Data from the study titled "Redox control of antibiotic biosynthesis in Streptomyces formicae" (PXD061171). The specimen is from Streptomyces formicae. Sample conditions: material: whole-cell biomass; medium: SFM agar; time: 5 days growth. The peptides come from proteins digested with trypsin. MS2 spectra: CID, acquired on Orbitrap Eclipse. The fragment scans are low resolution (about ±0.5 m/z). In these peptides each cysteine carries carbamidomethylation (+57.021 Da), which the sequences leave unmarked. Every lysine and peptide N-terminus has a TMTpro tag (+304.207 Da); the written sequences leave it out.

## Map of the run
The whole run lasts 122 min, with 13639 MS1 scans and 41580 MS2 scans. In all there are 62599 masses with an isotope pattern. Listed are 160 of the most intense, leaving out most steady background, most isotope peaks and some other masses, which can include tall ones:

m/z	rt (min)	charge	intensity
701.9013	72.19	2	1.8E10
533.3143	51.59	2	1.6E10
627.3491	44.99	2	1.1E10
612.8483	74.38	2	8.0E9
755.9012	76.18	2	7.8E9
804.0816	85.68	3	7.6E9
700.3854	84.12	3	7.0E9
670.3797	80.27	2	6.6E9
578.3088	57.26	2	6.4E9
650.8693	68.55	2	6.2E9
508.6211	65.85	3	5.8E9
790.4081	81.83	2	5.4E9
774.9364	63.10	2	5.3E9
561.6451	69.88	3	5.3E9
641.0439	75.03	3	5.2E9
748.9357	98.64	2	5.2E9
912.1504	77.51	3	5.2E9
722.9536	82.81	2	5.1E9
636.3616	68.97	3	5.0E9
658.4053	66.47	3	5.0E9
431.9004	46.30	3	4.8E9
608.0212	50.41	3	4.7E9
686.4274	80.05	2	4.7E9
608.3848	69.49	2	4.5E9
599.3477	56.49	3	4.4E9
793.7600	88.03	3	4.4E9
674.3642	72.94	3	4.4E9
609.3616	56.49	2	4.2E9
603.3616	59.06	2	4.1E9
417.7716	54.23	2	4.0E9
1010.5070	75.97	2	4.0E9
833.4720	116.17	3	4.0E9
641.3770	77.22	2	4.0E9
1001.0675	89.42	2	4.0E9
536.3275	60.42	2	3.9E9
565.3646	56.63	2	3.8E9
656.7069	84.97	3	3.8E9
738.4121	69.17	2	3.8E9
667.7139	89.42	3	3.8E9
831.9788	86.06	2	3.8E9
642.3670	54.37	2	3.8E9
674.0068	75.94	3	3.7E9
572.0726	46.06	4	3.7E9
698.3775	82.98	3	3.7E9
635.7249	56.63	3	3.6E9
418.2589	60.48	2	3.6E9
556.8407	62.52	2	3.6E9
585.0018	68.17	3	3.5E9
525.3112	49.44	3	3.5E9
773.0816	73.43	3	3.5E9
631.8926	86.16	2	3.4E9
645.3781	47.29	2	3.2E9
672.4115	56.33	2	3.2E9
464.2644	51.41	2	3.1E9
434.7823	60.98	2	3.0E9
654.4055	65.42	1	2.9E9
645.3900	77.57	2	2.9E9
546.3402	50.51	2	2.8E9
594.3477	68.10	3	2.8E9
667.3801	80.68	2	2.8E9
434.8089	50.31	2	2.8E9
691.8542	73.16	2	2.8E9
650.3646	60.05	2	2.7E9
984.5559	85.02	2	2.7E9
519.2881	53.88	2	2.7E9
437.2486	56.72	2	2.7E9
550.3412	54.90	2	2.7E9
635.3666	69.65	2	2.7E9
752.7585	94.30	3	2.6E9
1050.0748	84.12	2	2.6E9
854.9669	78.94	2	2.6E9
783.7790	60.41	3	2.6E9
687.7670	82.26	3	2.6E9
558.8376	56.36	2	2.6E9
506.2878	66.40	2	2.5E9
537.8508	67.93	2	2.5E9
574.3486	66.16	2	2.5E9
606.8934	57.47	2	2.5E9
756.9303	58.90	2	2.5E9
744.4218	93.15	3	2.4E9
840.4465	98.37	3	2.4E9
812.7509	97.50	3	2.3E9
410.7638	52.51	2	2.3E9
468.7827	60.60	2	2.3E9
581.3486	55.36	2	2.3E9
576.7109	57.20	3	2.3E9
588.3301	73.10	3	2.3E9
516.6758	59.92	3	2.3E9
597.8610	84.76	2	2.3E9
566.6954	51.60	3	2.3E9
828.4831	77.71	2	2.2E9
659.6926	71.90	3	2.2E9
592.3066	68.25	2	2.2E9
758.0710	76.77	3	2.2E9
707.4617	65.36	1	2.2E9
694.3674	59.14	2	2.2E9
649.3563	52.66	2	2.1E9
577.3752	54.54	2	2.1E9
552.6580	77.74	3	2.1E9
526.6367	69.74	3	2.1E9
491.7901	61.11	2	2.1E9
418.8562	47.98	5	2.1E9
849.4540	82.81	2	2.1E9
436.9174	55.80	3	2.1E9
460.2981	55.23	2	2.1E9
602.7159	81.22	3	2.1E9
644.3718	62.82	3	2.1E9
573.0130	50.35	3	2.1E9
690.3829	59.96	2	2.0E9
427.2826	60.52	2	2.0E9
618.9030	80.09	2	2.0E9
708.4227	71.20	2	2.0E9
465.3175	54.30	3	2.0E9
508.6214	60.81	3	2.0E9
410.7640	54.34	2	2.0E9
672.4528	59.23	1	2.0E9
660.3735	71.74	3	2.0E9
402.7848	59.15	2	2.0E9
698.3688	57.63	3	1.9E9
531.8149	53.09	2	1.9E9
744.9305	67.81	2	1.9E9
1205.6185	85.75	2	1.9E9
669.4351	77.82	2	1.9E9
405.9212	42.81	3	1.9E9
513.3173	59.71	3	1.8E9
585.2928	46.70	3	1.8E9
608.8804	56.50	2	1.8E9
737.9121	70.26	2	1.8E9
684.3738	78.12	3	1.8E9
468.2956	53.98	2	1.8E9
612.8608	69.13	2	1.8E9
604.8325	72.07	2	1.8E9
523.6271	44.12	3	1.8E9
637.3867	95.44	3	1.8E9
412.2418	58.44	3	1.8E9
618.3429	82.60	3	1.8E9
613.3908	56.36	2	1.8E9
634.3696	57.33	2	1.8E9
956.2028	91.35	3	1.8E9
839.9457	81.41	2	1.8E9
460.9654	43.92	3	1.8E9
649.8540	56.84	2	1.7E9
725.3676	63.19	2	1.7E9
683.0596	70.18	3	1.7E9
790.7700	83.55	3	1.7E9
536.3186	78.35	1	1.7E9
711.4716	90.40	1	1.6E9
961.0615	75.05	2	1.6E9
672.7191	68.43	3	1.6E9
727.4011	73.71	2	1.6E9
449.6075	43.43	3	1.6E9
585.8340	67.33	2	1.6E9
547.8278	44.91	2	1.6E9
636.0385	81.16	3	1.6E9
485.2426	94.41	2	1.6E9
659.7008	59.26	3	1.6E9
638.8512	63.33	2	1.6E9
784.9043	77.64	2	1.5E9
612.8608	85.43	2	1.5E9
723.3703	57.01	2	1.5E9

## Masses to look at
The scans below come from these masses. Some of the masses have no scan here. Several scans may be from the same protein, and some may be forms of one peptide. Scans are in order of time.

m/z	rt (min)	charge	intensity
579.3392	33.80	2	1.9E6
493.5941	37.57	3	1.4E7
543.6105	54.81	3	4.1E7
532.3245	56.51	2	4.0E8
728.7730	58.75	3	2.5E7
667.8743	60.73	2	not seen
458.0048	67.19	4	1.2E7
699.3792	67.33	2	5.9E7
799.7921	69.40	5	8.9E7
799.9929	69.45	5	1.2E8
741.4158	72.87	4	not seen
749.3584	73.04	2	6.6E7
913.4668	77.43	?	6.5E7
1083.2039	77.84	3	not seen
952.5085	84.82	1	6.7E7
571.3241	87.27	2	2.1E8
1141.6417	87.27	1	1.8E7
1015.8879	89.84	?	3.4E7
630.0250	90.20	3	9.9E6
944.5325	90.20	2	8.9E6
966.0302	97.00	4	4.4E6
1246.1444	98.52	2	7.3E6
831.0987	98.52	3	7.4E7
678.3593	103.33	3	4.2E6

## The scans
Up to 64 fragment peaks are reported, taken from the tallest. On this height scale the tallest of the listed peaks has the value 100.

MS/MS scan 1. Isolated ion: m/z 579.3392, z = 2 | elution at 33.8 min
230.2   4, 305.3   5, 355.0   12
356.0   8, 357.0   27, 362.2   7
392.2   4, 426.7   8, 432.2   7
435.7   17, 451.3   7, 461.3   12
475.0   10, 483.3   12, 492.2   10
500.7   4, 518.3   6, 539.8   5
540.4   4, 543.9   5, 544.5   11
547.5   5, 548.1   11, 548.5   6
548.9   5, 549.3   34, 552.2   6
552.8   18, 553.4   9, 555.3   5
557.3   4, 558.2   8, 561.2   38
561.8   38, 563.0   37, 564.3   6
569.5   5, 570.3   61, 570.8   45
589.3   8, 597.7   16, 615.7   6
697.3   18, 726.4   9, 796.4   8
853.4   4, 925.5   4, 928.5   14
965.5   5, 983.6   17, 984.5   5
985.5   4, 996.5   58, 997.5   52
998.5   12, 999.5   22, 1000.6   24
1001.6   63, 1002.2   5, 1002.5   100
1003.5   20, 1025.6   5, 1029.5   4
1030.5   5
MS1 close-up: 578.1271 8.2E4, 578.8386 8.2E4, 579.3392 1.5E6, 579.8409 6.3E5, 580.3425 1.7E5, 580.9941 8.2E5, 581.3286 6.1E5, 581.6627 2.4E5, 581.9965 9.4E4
Peaks accounted for: b1 (362.2); y4 (432.2); b7(2+) (435.7); b2 (461.3); b8(2+) (492.2); b3 (518.3); y5-NH3 (552.2); y5 (569.5); precursor-H2O(2+) (570.3); b4 (589.3); y7 (697.3); b5 (726.4); y8 (796.4); b8-H2O (965.5); b8 (983.6); b8 M+1 (984.5)
Potential peptides:
#1 GVGAHGSIR (prob. 99%)
From: Putative integrin-like protein (KY5_0175c, A0A291Q101)

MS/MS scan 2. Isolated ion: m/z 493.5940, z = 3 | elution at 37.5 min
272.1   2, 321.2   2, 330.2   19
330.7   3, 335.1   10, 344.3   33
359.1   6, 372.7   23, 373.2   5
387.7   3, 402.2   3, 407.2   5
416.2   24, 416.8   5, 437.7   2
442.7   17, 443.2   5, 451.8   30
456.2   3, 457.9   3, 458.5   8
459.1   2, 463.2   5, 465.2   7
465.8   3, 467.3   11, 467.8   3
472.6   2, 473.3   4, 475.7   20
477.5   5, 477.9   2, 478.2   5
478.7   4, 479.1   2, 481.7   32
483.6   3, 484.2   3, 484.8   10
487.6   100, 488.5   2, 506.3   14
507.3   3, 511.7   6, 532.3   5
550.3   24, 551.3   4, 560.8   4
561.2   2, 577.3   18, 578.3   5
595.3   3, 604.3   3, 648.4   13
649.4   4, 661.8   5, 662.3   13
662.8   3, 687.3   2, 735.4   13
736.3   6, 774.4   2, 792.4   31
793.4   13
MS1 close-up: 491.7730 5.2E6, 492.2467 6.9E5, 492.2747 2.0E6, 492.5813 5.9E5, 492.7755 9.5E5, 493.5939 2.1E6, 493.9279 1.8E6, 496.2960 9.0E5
Peaks accounted for: y2 (272.1); b4(2+) (344.3); b5(2+) (372.7); b6(2+) (416.2); b7-H2O(2+) (442.7); b7(2+) (451.8); b2 (463.2); y4 (506.3); y4 M+1 (507.3); b3-H2O (532.3); b3 (550.3); b3 M+1 (551.3); b9(2+) (560.8); y5 (577.3); y5 M+1 (578.3); b10(2+) (604.3); y6 (648.4); y6 M+1 (649.4); b4 (687.3); y7 (735.4); y7 M+1 (736.3); y8 (792.4); y8 M+1 (793.4)
Potential peptides:
#1 GTSHGSAAFSPR (prob. 99%)
From: Putative integrin-like protein (KY5_0175c, A0A291Q101)

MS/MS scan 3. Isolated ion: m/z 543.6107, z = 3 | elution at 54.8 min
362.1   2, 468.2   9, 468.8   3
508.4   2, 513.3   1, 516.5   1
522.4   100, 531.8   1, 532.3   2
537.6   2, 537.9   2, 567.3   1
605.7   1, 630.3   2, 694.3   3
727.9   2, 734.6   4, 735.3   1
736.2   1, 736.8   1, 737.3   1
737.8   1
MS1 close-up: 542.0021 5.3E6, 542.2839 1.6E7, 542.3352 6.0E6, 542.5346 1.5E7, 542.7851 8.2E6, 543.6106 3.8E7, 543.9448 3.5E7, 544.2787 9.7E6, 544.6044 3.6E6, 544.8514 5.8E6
Peaks accounted for: b5(2+) (468.2); y5 (694.3)
Potential peptides:
#1 FDRPDQM[Oxidation]PFR (prob. 99%)
From: GH64 domain-containing protein (KY5_7068c, A0A291QKP8)

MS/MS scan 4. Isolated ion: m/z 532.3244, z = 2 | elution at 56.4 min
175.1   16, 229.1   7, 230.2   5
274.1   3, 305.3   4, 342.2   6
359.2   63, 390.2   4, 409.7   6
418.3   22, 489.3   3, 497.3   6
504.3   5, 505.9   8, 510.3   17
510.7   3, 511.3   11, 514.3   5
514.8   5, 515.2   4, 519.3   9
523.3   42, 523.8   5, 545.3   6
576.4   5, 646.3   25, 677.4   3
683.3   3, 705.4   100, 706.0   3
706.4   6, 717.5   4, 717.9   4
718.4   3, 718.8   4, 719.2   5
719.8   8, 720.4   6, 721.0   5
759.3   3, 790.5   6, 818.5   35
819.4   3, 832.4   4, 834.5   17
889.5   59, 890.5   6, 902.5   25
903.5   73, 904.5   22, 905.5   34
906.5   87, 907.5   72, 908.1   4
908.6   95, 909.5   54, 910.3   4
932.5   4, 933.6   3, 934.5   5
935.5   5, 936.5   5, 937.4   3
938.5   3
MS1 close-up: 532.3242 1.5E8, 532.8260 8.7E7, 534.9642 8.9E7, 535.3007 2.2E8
Peaks accounted for: y1 (175.1); y2-NH3 (229.1); y3-NH3 (342.2); y3 (359.2); a1 (390.2); b1 (418.3); b2 (519.3); precursor-H2O(2+) (523.3); y5 (545.3); b3 (576.4); y6 (646.3); a4 (677.4); b4 (705.4); a5 (790.5); b5 (818.5); b5 M+1 (819.4); b6 (889.5); b6 M+1 (890.5)
Potential peptides:
#1 LTGELAR (prob. 98%)
From: 2,5-dioxovalerate dehydrogenase (KY5_1790c, A0A291Q5J3)

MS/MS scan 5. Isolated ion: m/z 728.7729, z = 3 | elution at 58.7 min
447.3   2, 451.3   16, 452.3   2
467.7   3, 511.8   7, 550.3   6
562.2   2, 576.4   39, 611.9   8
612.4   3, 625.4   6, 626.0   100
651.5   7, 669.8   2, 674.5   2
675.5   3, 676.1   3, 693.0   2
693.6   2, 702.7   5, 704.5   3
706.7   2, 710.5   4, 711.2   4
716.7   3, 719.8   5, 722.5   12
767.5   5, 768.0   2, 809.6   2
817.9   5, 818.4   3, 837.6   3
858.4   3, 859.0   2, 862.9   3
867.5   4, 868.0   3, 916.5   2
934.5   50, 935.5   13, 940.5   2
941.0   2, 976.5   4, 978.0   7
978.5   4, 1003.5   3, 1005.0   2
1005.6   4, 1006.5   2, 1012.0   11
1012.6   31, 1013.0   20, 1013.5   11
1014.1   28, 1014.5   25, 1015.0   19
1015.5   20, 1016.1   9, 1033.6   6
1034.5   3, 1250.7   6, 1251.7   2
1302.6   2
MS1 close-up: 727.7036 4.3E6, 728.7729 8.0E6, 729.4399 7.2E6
Peaks accounted for: b3(2+) (447.3); y1 (451.3); y1 M+1 (452.3); y6(2+) (467.7); b4(2+) (511.8); y2 (550.3); b5(2+) (576.4); b6(2+) (626.0); y3 (651.5); b7(2+) (674.5); y4-H2O (704.5); y4 (722.5); b9(2+) (767.5); b10(2+) (817.9); y5 (837.6); b11(2+) (867.5); y6 (934.5); y6 M+1 (935.5); b4-NH3 (1005.6); b4-NH3 M+1 (1006.5); y7 (1033.6); y7 M+1 (1034.5); b6 (1250.7); b6 M+1 (1251.7)
Potential peptides:
#1 GVKEEVPDATVK (prob. 99%)
From: DUF8017 domain-containing protein (KY5_1024, A0A291Q358)

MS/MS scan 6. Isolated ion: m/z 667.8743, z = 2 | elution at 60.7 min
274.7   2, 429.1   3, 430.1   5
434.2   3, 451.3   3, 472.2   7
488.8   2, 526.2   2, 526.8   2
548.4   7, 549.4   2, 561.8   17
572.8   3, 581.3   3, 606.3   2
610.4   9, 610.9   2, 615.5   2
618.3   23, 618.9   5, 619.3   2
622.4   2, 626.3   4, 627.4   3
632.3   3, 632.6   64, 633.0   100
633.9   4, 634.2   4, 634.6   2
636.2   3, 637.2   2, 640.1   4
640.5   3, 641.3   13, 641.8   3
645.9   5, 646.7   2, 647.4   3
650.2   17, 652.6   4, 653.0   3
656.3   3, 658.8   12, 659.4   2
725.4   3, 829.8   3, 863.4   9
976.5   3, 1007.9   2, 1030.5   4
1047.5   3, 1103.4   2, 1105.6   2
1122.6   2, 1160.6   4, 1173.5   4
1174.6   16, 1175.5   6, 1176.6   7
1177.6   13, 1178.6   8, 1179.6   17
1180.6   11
Peaks accounted for: y4 (472.2); precursor-H2O(2+) (658.8); b5 (863.4); b6 (976.5); b7 (1047.5); b8 (1160.6)
Potential peptides:
#1 PATCELALR (prob. 60%)
#2 another sequence or form (prob. 40%)
From: GH64 domain-containing protein (KY5_7068c, A0A291QKP8), if the peptide is right

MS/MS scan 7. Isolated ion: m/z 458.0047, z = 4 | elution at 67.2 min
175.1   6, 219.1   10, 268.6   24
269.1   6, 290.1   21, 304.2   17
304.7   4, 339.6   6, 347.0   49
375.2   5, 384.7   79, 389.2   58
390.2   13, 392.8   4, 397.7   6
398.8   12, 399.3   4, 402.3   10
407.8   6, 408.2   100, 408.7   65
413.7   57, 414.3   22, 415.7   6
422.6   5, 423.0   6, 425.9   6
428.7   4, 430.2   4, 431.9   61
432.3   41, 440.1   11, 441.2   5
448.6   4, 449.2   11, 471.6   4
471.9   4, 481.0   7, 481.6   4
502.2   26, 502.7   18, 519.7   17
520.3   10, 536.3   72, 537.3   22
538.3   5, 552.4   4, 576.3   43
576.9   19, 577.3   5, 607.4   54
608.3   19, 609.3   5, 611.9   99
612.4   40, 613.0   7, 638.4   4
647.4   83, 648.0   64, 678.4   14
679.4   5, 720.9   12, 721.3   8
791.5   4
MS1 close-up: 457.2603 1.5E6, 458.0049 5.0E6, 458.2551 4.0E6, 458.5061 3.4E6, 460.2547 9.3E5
Peaks accounted for: y1 (175.1); y4(2+) (268.6); y2 (290.1); y5(2+) (304.2); y6(2+) (339.6); b6(3+) (347.0); b7(3+) (384.7); y3 (389.2); y3 M+1 (390.2); b4(2+) (413.7); b9(3+) (432.3); y9(2+) (502.2); b6(2+) (519.7); y4 (536.3); y4 M+1 (537.3); b7(2+) (576.3); y5 (607.4); y5 M+1 (608.3); b8(2+) (611.9); b9(2+) (647.4); y6 (678.4); y6 M+1 (679.4); b10(2+) (720.9); y7 (791.5)
Potential peptides:
#1 LRDHPDLAAFVDR (prob. 99%)
From: Cys-tRNA(Pro) deacylase YbaK (KY5_1678, A0A291Q5B6)

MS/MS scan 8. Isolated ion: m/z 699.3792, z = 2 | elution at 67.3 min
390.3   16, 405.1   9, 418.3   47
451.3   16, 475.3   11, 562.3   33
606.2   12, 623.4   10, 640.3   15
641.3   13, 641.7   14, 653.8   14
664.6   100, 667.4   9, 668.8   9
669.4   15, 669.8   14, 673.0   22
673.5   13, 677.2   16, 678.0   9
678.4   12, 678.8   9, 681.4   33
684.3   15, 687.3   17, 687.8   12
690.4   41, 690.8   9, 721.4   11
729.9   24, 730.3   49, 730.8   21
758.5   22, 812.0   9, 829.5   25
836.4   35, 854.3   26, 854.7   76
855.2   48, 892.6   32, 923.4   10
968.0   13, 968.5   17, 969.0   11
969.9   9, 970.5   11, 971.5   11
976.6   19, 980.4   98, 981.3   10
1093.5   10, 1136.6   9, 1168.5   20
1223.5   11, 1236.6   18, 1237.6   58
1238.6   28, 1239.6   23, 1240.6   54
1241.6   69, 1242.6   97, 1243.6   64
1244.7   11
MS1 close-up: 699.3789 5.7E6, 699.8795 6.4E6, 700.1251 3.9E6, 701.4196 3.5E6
Peaks accounted for: a1 (390.3); b1 (418.3); b2 (475.3); b3 (562.3); y5 (640.3); precursor-H2O(2+) (690.4); y6-H2O (721.4); b5 (758.5); b6 (829.5); y7 (836.4); y8 (923.4); b7 (976.6); y9 (980.4); y9 M+1 (981.3); b8 (1136.6); b9 (1223.5)
Potential peptides:
#1 LGSPVAFCSR (prob. 99%)
From: Fructokinase (KY5_1884, A0A291Q5M0)

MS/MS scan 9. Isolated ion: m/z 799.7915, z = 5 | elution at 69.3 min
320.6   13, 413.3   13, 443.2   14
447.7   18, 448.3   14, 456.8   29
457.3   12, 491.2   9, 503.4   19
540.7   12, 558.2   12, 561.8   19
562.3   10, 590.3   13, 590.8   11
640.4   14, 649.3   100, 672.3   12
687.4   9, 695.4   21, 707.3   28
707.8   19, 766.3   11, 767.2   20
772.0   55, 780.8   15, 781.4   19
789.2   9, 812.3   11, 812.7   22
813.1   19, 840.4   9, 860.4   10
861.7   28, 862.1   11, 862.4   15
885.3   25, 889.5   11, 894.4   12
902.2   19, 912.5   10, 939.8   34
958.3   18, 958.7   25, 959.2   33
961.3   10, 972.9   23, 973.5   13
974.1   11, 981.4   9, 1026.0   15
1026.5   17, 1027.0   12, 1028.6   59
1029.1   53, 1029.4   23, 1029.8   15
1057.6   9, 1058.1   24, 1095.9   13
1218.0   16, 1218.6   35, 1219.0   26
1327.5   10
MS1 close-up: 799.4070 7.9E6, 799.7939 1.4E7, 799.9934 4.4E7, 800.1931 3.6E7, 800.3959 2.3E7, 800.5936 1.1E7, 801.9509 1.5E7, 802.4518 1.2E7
Peaks accounted for: b5(2+) (413.3); y4 (443.2); b6(2+) (456.8); b2 (503.4); y5 (558.2); b8(2+) (561.8); b3 (640.4); y19(3+) (649.3); y6 (695.4); b11(2+) (707.3); y7 (766.3); y23(3+) (812.7); y24(3+) (861.7); y25(3+) (885.3); y9 (894.4); b6 (912.5); y26(3+) (939.8); y27(3+) (958.7); y19(2+) or b24(3+) (972.9); y10 (981.4); b16(2+) (1026.0); y29(3+) (1028.6); y23(2+) (1218.0); y25(2+) (1327.5)
Potential peptides:
#1 VVHANSPIGYAFPYDDVRPDGQPDVSGAAHDGNPR (prob. 99%)
From: GH64 domain-containing protein (KY5_7068c, A0A291QKP8)

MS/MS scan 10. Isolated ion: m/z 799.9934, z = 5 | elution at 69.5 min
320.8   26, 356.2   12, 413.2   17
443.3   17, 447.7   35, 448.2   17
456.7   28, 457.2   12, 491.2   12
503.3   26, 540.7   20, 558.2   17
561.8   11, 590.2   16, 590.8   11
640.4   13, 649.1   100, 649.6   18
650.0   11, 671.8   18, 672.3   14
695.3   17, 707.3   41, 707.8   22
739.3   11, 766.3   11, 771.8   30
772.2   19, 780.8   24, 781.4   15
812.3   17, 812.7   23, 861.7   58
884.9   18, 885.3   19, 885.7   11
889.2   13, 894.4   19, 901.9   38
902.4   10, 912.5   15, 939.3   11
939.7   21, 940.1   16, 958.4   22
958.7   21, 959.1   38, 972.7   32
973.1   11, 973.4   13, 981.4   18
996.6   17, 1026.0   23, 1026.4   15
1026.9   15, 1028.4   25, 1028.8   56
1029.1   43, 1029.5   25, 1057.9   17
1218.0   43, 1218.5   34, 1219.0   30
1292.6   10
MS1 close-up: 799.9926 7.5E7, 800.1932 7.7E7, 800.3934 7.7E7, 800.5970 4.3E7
Peaks accounted for: b3(2+) (320.8); b4(2+) (356.2); b5(2+) (413.2); y4 (443.3); y9(2+) (447.7); b6(2+) (456.7); y10(2+) (491.2); b2 (503.3); y11(2+) (540.7); y5 (558.2); b8(2+) (561.8); b3 (640.4); y19(3+) (649.1); y6 (695.3); b11(2+) (707.3); y7 (766.3); b12(2+) (780.8); y23(3+) (812.7); y24(3+) (861.7); y25(3+) (885.3); y9 (894.4); b22(3+) (901.9); b6 (912.5); y26(3+) (939.7); y27(3+) (958.7); y19(2+) (973.4); y10 (981.4); b16(2+) (1026.0); y29(3+) (1028.8); y23(2+) (1218.0); y13 (1292.6)
Potential peptides:
#1 VVHANSPIGYAFPYDDVRPDGQPDVSGAAHDGNPR with an M+1 precursor (prob. 99%)
From: GH64 domain-containing protein (KY5_7068c, A0A291QKP8)

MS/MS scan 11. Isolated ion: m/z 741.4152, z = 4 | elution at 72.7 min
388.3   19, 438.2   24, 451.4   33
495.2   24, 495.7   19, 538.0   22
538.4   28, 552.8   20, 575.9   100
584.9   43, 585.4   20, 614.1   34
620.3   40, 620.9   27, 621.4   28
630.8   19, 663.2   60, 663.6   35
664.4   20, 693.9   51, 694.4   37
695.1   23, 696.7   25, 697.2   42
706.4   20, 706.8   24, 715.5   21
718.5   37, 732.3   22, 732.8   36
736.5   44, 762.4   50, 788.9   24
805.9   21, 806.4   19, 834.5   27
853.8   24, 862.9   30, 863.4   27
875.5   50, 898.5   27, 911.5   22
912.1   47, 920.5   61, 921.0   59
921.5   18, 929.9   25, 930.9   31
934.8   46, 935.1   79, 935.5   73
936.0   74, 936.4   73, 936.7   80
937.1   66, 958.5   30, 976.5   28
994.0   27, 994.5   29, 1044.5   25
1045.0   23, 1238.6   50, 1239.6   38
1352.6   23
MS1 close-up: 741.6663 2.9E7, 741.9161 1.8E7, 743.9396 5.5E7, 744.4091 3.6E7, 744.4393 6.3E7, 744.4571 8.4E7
Peaks accounted for: y1 (451.4); y2 (538.4); y11(3+) (575.9); y5(2+) (584.9); y12(3+) (614.1); y13(3+) or b4 (663.2); y4 (736.5); b5 (762.4); b13(2+) (788.9); y17(3+) or y9(2+) (805.9); y10(2+) (834.5); y11(2+) (863.4); b6 (875.5); y12-H2O(2+) (911.5); y12(2+) (920.5); b7-H2O (958.5); b7 (976.5); y13(2+) (994.5); y14(2+) (1044.5); b9 (1238.6); b11 (1352.6)
Potential peptides:
#1 VSGDVLTFN[Deamidated]GGHSFAKPTSK (prob. 95%)
From: GH64 domain-containing protein (KY5_7068c, A0A291QKP8)

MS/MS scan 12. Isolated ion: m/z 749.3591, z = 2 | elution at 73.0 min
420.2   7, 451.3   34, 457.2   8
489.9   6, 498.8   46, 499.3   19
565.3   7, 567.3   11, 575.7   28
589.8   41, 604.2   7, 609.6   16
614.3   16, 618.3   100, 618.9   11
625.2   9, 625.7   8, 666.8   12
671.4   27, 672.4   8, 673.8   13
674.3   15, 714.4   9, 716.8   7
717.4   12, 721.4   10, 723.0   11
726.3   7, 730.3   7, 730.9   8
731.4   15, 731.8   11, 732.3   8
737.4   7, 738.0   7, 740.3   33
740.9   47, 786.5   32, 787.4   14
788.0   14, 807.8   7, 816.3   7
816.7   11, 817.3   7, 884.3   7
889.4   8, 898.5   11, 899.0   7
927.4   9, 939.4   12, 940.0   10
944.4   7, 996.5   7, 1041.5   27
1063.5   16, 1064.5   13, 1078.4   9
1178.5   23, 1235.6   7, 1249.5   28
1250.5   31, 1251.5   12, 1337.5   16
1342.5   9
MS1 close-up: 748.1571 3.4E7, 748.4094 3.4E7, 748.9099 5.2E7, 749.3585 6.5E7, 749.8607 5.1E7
Peaks accounted for: b1 (420.2); y4 (457.2); b7(2+) (589.8); b8(2+) (618.3); y6 (731.4); precursor-H2O(2+) (740.3); b5 (927.4); b6 (1041.5); y9 (1078.4); b7 (1178.5); b8 (1235.6)
Potential peptides:
#1 DVFTCNHGPF (prob. 99%)
From: GH64 domain-containing protein (KY5_7068c, A0A291QKP8)

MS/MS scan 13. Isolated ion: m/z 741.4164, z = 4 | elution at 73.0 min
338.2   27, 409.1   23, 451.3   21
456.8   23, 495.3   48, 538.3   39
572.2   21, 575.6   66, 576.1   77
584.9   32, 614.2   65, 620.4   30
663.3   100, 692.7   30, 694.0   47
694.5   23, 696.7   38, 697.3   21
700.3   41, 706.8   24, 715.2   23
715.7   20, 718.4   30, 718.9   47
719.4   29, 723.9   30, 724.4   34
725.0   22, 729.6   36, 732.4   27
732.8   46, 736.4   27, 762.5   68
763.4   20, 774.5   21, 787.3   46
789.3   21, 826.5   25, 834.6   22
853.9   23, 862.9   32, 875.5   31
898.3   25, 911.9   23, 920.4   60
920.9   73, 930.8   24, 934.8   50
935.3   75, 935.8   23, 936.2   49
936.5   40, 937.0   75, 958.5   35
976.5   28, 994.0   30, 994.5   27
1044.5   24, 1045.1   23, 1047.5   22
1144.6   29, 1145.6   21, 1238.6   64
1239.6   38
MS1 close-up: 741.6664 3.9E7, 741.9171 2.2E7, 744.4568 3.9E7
The same precursor as scan 11 and at about the same time. Recurring here: scan 11's y2, y4, y5(2+), y10(2+), y12(2+), y12(3+), y13(2+) and y14(2+).
Peaks accounted for: y1 (451.3); y2 (538.3); y5(2+) (584.9); y12(3+) (614.2); y6(2+) (620.4); b4 (663.3); y7(2+) (694.0); y14(3+) (696.7); y4 (736.4); b5 (762.5); b5 M+1 (763.4); b13(2+) (789.3); y10(2+) (834.6); y11(2+) or b14(2+) (862.9); b6 (875.5); b15(2+) (898.3); y12(2+) (920.9); b7-H2O (958.5); b7 (976.5); y13(2+) (994.0); y14(2+) (1044.5); b9 (1238.6); b9 M+1 (1239.6)
Potential peptides:
#1 VSGDVLTFN[Deamidated]GGHSFAKPTSK (prob. 98%)
From: GH64 domain-containing protein (KY5_7068c, A0A291QKP8)

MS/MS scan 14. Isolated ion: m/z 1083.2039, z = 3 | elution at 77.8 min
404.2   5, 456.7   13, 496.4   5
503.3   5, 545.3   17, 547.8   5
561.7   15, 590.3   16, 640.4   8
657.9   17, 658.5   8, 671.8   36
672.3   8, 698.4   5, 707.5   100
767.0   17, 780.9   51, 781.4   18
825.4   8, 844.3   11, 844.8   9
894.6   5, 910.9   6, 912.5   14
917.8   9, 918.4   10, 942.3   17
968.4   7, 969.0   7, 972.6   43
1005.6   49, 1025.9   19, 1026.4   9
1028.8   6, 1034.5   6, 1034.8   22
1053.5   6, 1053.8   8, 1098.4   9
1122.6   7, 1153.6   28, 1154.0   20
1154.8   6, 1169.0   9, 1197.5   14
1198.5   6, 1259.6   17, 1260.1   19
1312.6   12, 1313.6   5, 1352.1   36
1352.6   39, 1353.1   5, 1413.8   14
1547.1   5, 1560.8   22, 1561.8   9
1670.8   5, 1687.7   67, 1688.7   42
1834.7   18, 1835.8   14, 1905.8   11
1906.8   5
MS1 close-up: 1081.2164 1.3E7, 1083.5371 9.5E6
Against scan 9, this peptide measures about 747.33 Da lighter. The peaks in common include that scan's b2, b3, b6, b6(2+), b8(2+) and b11(2+). Moved by the same mass, divided by the ion's charge: that scan's y23(2+) to 844.3 (y16(2+) here).
Peaks accounted for: b1 (404.2); b6(2+) (456.7); b2 (503.3); y6 (545.3); b8(2+) (561.7); b9(2+) (590.3); b3 (640.4); b10(2+) (671.8); b11(2+) (707.5); b12(2+) (780.9); b5 (825.4); y16(2+) (844.3); b14(2+) (910.9); b6 (912.5); y17(2+) (918.4); y10 (942.3); b15(2+) (968.4); b24(3+) (972.6); b25(3+) (1005.6); b16(2+) or y19-H2O(2+) (1025.9); y19(2+) or b26(3+) (1034.8); b27(3+) (1053.5); y11 (1098.4); b8 (1122.6); b18(2+) (1153.6); y22(2+) (1169.0); y12 (1197.5); y12 M+1 (1198.5); b20(2+) (1259.6); y13 (1312.6); y13 M+1 (1313.6); b22(2+) (1352.6); b11 (1413.8); b12 (1560.8); b12 M+1 (1561.8); y16 (1687.7); y16 M+1 (1688.7); y17 (1834.7); y17 M+1 (1835.8); y18 (1905.8); y18 M+1 (1906.8)
Potential peptides:
#1 VVHANSPIGYAFPYDDVRPDGQPDVSGA (prob. 99%)
From: GH64 domain-containing protein (KY5_7068c, A0A291QKP8)

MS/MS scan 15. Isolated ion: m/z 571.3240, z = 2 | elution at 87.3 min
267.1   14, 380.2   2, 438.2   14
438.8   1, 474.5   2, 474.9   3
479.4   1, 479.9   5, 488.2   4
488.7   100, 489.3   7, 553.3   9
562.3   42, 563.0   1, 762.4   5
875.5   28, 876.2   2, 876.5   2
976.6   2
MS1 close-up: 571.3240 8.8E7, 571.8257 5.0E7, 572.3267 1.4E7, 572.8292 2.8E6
Compared with scan 11, this peptide measures about 1821.00 Da lighter. The peaks in common include that scan's b5, b6 and b7.
Peaks accounted for: y2 (267.1); y3 (380.2); precursor-H2O(2+) (562.3); b5 (762.4); b6 (875.5); b7 (976.6)
Potential peptides:
#1 VSGDVLTF (prob. 99%)
From: GH64 domain-containing protein (KY5_7068c, A0A291QKP8)

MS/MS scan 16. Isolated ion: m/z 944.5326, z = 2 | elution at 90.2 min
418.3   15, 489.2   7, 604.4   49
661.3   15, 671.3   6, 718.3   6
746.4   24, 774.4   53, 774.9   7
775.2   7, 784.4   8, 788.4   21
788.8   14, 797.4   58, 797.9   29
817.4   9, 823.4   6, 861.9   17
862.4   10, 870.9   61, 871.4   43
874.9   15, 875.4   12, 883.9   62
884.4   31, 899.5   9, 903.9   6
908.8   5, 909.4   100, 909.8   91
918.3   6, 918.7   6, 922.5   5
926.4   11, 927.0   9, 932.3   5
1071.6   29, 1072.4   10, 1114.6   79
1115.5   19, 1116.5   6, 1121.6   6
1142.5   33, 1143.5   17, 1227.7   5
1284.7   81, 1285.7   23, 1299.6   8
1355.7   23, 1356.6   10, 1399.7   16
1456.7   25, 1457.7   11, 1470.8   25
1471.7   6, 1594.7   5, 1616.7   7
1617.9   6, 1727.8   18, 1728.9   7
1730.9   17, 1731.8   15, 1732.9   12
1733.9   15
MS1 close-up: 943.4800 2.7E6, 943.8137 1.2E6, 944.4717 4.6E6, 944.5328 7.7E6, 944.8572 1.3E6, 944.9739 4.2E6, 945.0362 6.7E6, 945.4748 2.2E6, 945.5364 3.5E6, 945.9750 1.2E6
Peaks accounted for: b1 (418.3); b2 (489.2); b3 (604.4); b4 (661.3); a5 (746.4); b5 (774.4); b6 (871.4); y9-NH3 (899.5); y11 (1114.6); y11 M+1 (1115.5); y12 (1227.7); y13 (1284.7); y13 M+1 (1285.7); y14 (1399.7); y15 (1470.8); y15 M+1 (1471.7)
Potential peptides:
#1 LADGLPTGSGWAVLAR (prob. 90%)
From: Cys-tRNA(Pro) deacylase YbaK (KY5_1678, A0A291Q5B6)

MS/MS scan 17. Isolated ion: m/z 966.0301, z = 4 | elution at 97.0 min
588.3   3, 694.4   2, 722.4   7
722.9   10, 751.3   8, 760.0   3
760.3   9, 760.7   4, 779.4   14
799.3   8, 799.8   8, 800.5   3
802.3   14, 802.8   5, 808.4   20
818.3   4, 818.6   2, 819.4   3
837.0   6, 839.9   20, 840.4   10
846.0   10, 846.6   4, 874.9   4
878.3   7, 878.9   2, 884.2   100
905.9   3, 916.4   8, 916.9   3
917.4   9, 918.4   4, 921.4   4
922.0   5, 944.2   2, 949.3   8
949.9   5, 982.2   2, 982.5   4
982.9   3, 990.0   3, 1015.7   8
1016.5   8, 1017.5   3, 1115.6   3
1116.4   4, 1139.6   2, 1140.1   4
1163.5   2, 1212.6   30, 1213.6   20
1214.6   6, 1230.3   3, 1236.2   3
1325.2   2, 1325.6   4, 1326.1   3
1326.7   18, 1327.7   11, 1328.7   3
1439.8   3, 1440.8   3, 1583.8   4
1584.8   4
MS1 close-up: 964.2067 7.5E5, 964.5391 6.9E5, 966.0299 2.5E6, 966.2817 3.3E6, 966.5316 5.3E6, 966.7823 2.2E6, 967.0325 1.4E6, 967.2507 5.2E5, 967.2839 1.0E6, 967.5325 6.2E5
Peaks accounted for: y6 (588.3); b11(2+) (694.4); b4 (751.3); b19(3+) (760.3); b20(3+) (779.4); b13(2+) (799.3); b21(3+) (808.4); y8 (818.3); y17-H2O(2+) or b22-H2O(3+) (839.9); b22(3+) (846.0); b23(3+) (884.2); y9 (917.4); y9 M+1 (918.4); y10 (1016.5); y11 (1115.6); y12 (1212.6); y12 M+1 (1213.6); b23(2+) (1325.2); y13 (1326.7); y13 M+1 (1327.7); y14 (1439.8); y14 M+1 (1440.8); y16 (1583.8); y16 M+1 (1584.8)
Potential peptides:
#1 ALFDAAAARPVPIPFHGELGSLNPVVVTEAAAAER (prob. 99%)
From: 2,5-dioxovalerate dehydrogenase (KY5_1790c, A0A291Q5J3)

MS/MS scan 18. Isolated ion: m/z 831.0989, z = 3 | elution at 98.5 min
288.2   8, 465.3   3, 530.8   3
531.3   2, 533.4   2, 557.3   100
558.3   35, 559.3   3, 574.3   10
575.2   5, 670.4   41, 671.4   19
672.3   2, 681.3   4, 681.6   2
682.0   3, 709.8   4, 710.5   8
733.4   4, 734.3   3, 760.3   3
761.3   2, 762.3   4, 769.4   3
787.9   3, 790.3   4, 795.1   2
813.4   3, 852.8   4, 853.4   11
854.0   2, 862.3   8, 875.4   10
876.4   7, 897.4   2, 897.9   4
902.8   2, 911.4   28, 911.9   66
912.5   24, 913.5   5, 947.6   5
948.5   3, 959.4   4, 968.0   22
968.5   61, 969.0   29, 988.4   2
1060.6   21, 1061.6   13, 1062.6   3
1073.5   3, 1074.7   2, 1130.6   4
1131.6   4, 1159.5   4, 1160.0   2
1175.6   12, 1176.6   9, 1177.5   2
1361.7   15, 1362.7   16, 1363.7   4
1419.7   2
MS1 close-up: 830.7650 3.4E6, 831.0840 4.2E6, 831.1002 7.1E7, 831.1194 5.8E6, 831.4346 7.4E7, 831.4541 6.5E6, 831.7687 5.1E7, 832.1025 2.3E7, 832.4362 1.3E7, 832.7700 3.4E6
Peaks accounted for: y2 (288.2); b2 (533.4); y5 (557.3); y5 M+1 (558.3); y6 (670.4); y6 M+1 (671.4); b10(2+) (709.8); b4 (733.4); y7 (769.4); b13-H2O(2+) or b13-NH3(2+) (853.4); b14(2+) (911.9); b6 (947.6); b6 M+1 (948.5); b15(2+) (968.5); b7 (1060.6); b7 M+1 (1061.6); y10 (1073.5); y11 (1130.6); b8 (1175.6); b8 M+1 (1176.6); b9 (1361.7); b9 M+1 (1362.7)
Potential peptides:
#1 EVAETLIDWGCSGVLPGDIR (prob. 99%)
From: ANTAR domain-containing protein (KY5_0132c, A0A291Q0F2)

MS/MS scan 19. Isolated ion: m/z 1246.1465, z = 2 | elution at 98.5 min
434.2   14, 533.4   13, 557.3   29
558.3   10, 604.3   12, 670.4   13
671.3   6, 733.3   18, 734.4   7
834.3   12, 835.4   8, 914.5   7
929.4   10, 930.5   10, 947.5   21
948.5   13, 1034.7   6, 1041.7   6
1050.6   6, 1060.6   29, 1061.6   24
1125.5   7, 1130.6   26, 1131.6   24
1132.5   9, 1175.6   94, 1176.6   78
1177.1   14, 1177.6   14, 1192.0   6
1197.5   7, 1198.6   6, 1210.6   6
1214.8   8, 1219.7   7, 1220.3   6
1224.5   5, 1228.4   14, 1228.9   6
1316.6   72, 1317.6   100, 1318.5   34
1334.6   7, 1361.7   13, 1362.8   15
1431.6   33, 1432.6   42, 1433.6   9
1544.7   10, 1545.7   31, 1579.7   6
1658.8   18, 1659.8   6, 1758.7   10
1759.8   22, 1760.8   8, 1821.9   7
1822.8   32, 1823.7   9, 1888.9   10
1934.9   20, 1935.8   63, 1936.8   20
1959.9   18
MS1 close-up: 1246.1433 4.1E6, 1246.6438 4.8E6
Same neutral mass as scan 18, at another charge and at about the same time. Recurring here: that scan's b4, b6, b7, b8, b9, y5, y6 and y11.
Peaks accounted for: b1 (434.2); b2 (533.4); y5 (557.3); y5 M+1 (558.3); b3 (604.3); y6 (670.4); y6 M+1 (671.3); b4 (733.3); b4 M+1 (734.4); b5 (834.3); b5 M+1 (835.4); b6-H2O (929.4); b6-NH3 (930.5); b6 (947.5); b6 M+1 (948.5); b7 (1060.6); b7 M+1 (1061.6); y11 (1130.6); b8 (1175.6); b8 M+1 (1176.6); y12 (1316.6); b9 (1361.7); y13 (1431.6); y14 (1544.7); b14 (1821.9); b15 (1934.9)
Potential peptides:
#1 EVAETLIDWGCSGVLPGDIR (prob. 99%)
From: ANTAR domain-containing protein (KY5_0132c, A0A291Q0F2)

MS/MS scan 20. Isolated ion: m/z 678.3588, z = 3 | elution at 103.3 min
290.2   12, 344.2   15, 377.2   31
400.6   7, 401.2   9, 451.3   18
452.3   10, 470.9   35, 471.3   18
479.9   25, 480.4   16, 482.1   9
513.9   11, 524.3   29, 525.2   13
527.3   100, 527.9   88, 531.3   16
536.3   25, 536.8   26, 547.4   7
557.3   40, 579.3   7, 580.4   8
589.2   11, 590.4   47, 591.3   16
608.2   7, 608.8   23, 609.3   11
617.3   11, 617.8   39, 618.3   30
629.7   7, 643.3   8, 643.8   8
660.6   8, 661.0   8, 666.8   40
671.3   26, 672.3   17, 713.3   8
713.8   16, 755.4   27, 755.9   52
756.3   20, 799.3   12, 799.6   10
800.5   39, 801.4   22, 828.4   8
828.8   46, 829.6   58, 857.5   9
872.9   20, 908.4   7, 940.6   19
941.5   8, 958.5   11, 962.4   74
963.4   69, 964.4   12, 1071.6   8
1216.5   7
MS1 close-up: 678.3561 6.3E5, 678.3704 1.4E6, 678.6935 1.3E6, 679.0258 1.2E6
Peaks accounted for: y2 (290.2); y3 (377.2); b7-H2O(2+) (470.9); b7(2+) (479.9); y7(2+) (482.1); y4 (524.3); y4 M+1 (525.2); b8-H2O(2+) (527.3); b8(2+) (536.8); y9(2+) (589.2); b3 (590.4); b3 M+1 (591.3); y10-H2O(2+) (608.2); y10(2+) (617.3); b9(2+) (618.3); y5 (671.3); b11(2+) (755.9); y6 (799.3); b5 (800.5); b5 M+1 (801.4); b12(2+) (828.8); y14(2+) (829.6); b6 (857.5); b13(2+) (872.9); b7-H2O (940.6); b7-H2O M+1 (941.5); b7 (958.5); y7 (962.4); b8 (1071.6)
Potential peptides:
#1 ADVPIGTLYQFFSDR (prob. 99%)
From: Transcriptional regulator, TetR family (KY5_6052, A0A291QGY1)

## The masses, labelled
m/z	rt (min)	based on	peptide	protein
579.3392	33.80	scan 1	GVGAHGSIR	Putative integrin-like protein (A0A291Q101)
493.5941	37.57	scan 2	GTSHGSAAFSPR	Putative integrin-like protein (A0A291Q101)
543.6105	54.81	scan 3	FDRPDQM[Oxidation]PFR	GH64 domain-containing protein (A0A291QKP8)
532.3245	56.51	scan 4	LTGELAR	2,5-dioxovalerate dehydrogenase (A0A291Q5J3)
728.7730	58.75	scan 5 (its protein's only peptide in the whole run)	GVKEEVPDATVK	DUF8017 domain-containing protein (A0A291Q358) (rests on one peptide)
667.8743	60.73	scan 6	PATCELALR (uncertain)	GH64 domain-containing protein (A0A291QKP8), if the peptide is right
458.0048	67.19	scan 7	LRDHPDLAAFVDR	Cys-tRNA(Pro) deacylase YbaK (A0A291Q5B6)
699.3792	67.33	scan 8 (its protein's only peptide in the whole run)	LGSPVAFCSR	Fructokinase (A0A291Q5M0) (rests on one peptide)
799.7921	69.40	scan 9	VVHANSPIGYAFPYDDVRPDGQPDVSGAAHDGNPR	GH64 domain-containing protein (A0A291QKP8)
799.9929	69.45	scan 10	VVHANSPIGYAFPYDDVRPDGQPDVSGAAHDGNPR with an M+1 precursor	GH64 domain-containing protein (A0A291QKP8)
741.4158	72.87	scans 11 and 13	VSGDVLTFN[Deamidated]GGHSFAKPTSK	GH64 domain-containing protein (A0A291QKP8)
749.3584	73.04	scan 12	DVFTCNHGPF	GH64 domain-containing protein (A0A291QKP8)
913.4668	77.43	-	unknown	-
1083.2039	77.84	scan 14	VVHANSPIGYAFPYDDVRPDGQPDVSGA	GH64 domain-containing protein (A0A291QKP8)
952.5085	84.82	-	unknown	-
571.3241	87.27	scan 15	VSGDVLTF	GH64 domain-containing protein (A0A291QKP8)
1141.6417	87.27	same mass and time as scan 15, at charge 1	VSGDVLTF	GH64 domain-containing protein (A0A291QKP8)
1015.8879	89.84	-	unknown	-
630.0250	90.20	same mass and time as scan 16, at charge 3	LADGLPTGSGWAVLAR	Cys-tRNA(Pro) deacylase YbaK (A0A291Q5B6)
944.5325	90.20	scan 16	LADGLPTGSGWAVLAR	Cys-tRNA(Pro) deacylase YbaK (A0A291Q5B6)
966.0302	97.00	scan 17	ALFDAAAARPVPIPFHGELGSLNPVVVTEAAAAER	2,5-dioxovalerate dehydrogenase (A0A291Q5J3)
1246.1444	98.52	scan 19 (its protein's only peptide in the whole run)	EVAETLIDWGCSGVLPGDIR	ANTAR domain-containing protein (A0A291Q0F2) (rests on one peptide)
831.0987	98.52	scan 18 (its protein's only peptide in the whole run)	EVAETLIDWGCSGVLPGDIR	ANTAR domain-containing protein (A0A291Q0F2) (rests on one peptide)
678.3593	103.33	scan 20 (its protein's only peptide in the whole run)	ADVPIGTLYQFFSDR	Transcriptional regulator, TetR family (A0A291QGY1) (rests on one peptide)

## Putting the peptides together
- Scans 1 and 2: 2 peptides of Putative integrin-like protein (KY5_0175c, A0A291Q101). These scans cover residues 74-82 and 457-468 of its 488 residues.
- Scans 3, 9, 10, 11, 12, 13, 14 and 15: 6 peptides of GH64 domain-containing protein (KY5_7068c, A0A291QKP8). These scans cover residues 245-254, 288-317 and 370-404 of its 412 residues. Scan 6 may belong here too.
- Scans 4 and 17: 2 peptides of 2,5-dioxovalerate dehydrogenase (KY5_1790c, A0A291Q5J3). These scans cover residues 61-67 and 207-241 of its 489 residues.
- Scans 7 and 16: 2 peptides of Cys-tRNA(Pro) deacylase YbaK (KY5_1678, A0A291Q5B6). These scans cover residues 320-335 and 449-461 of its 540 residues.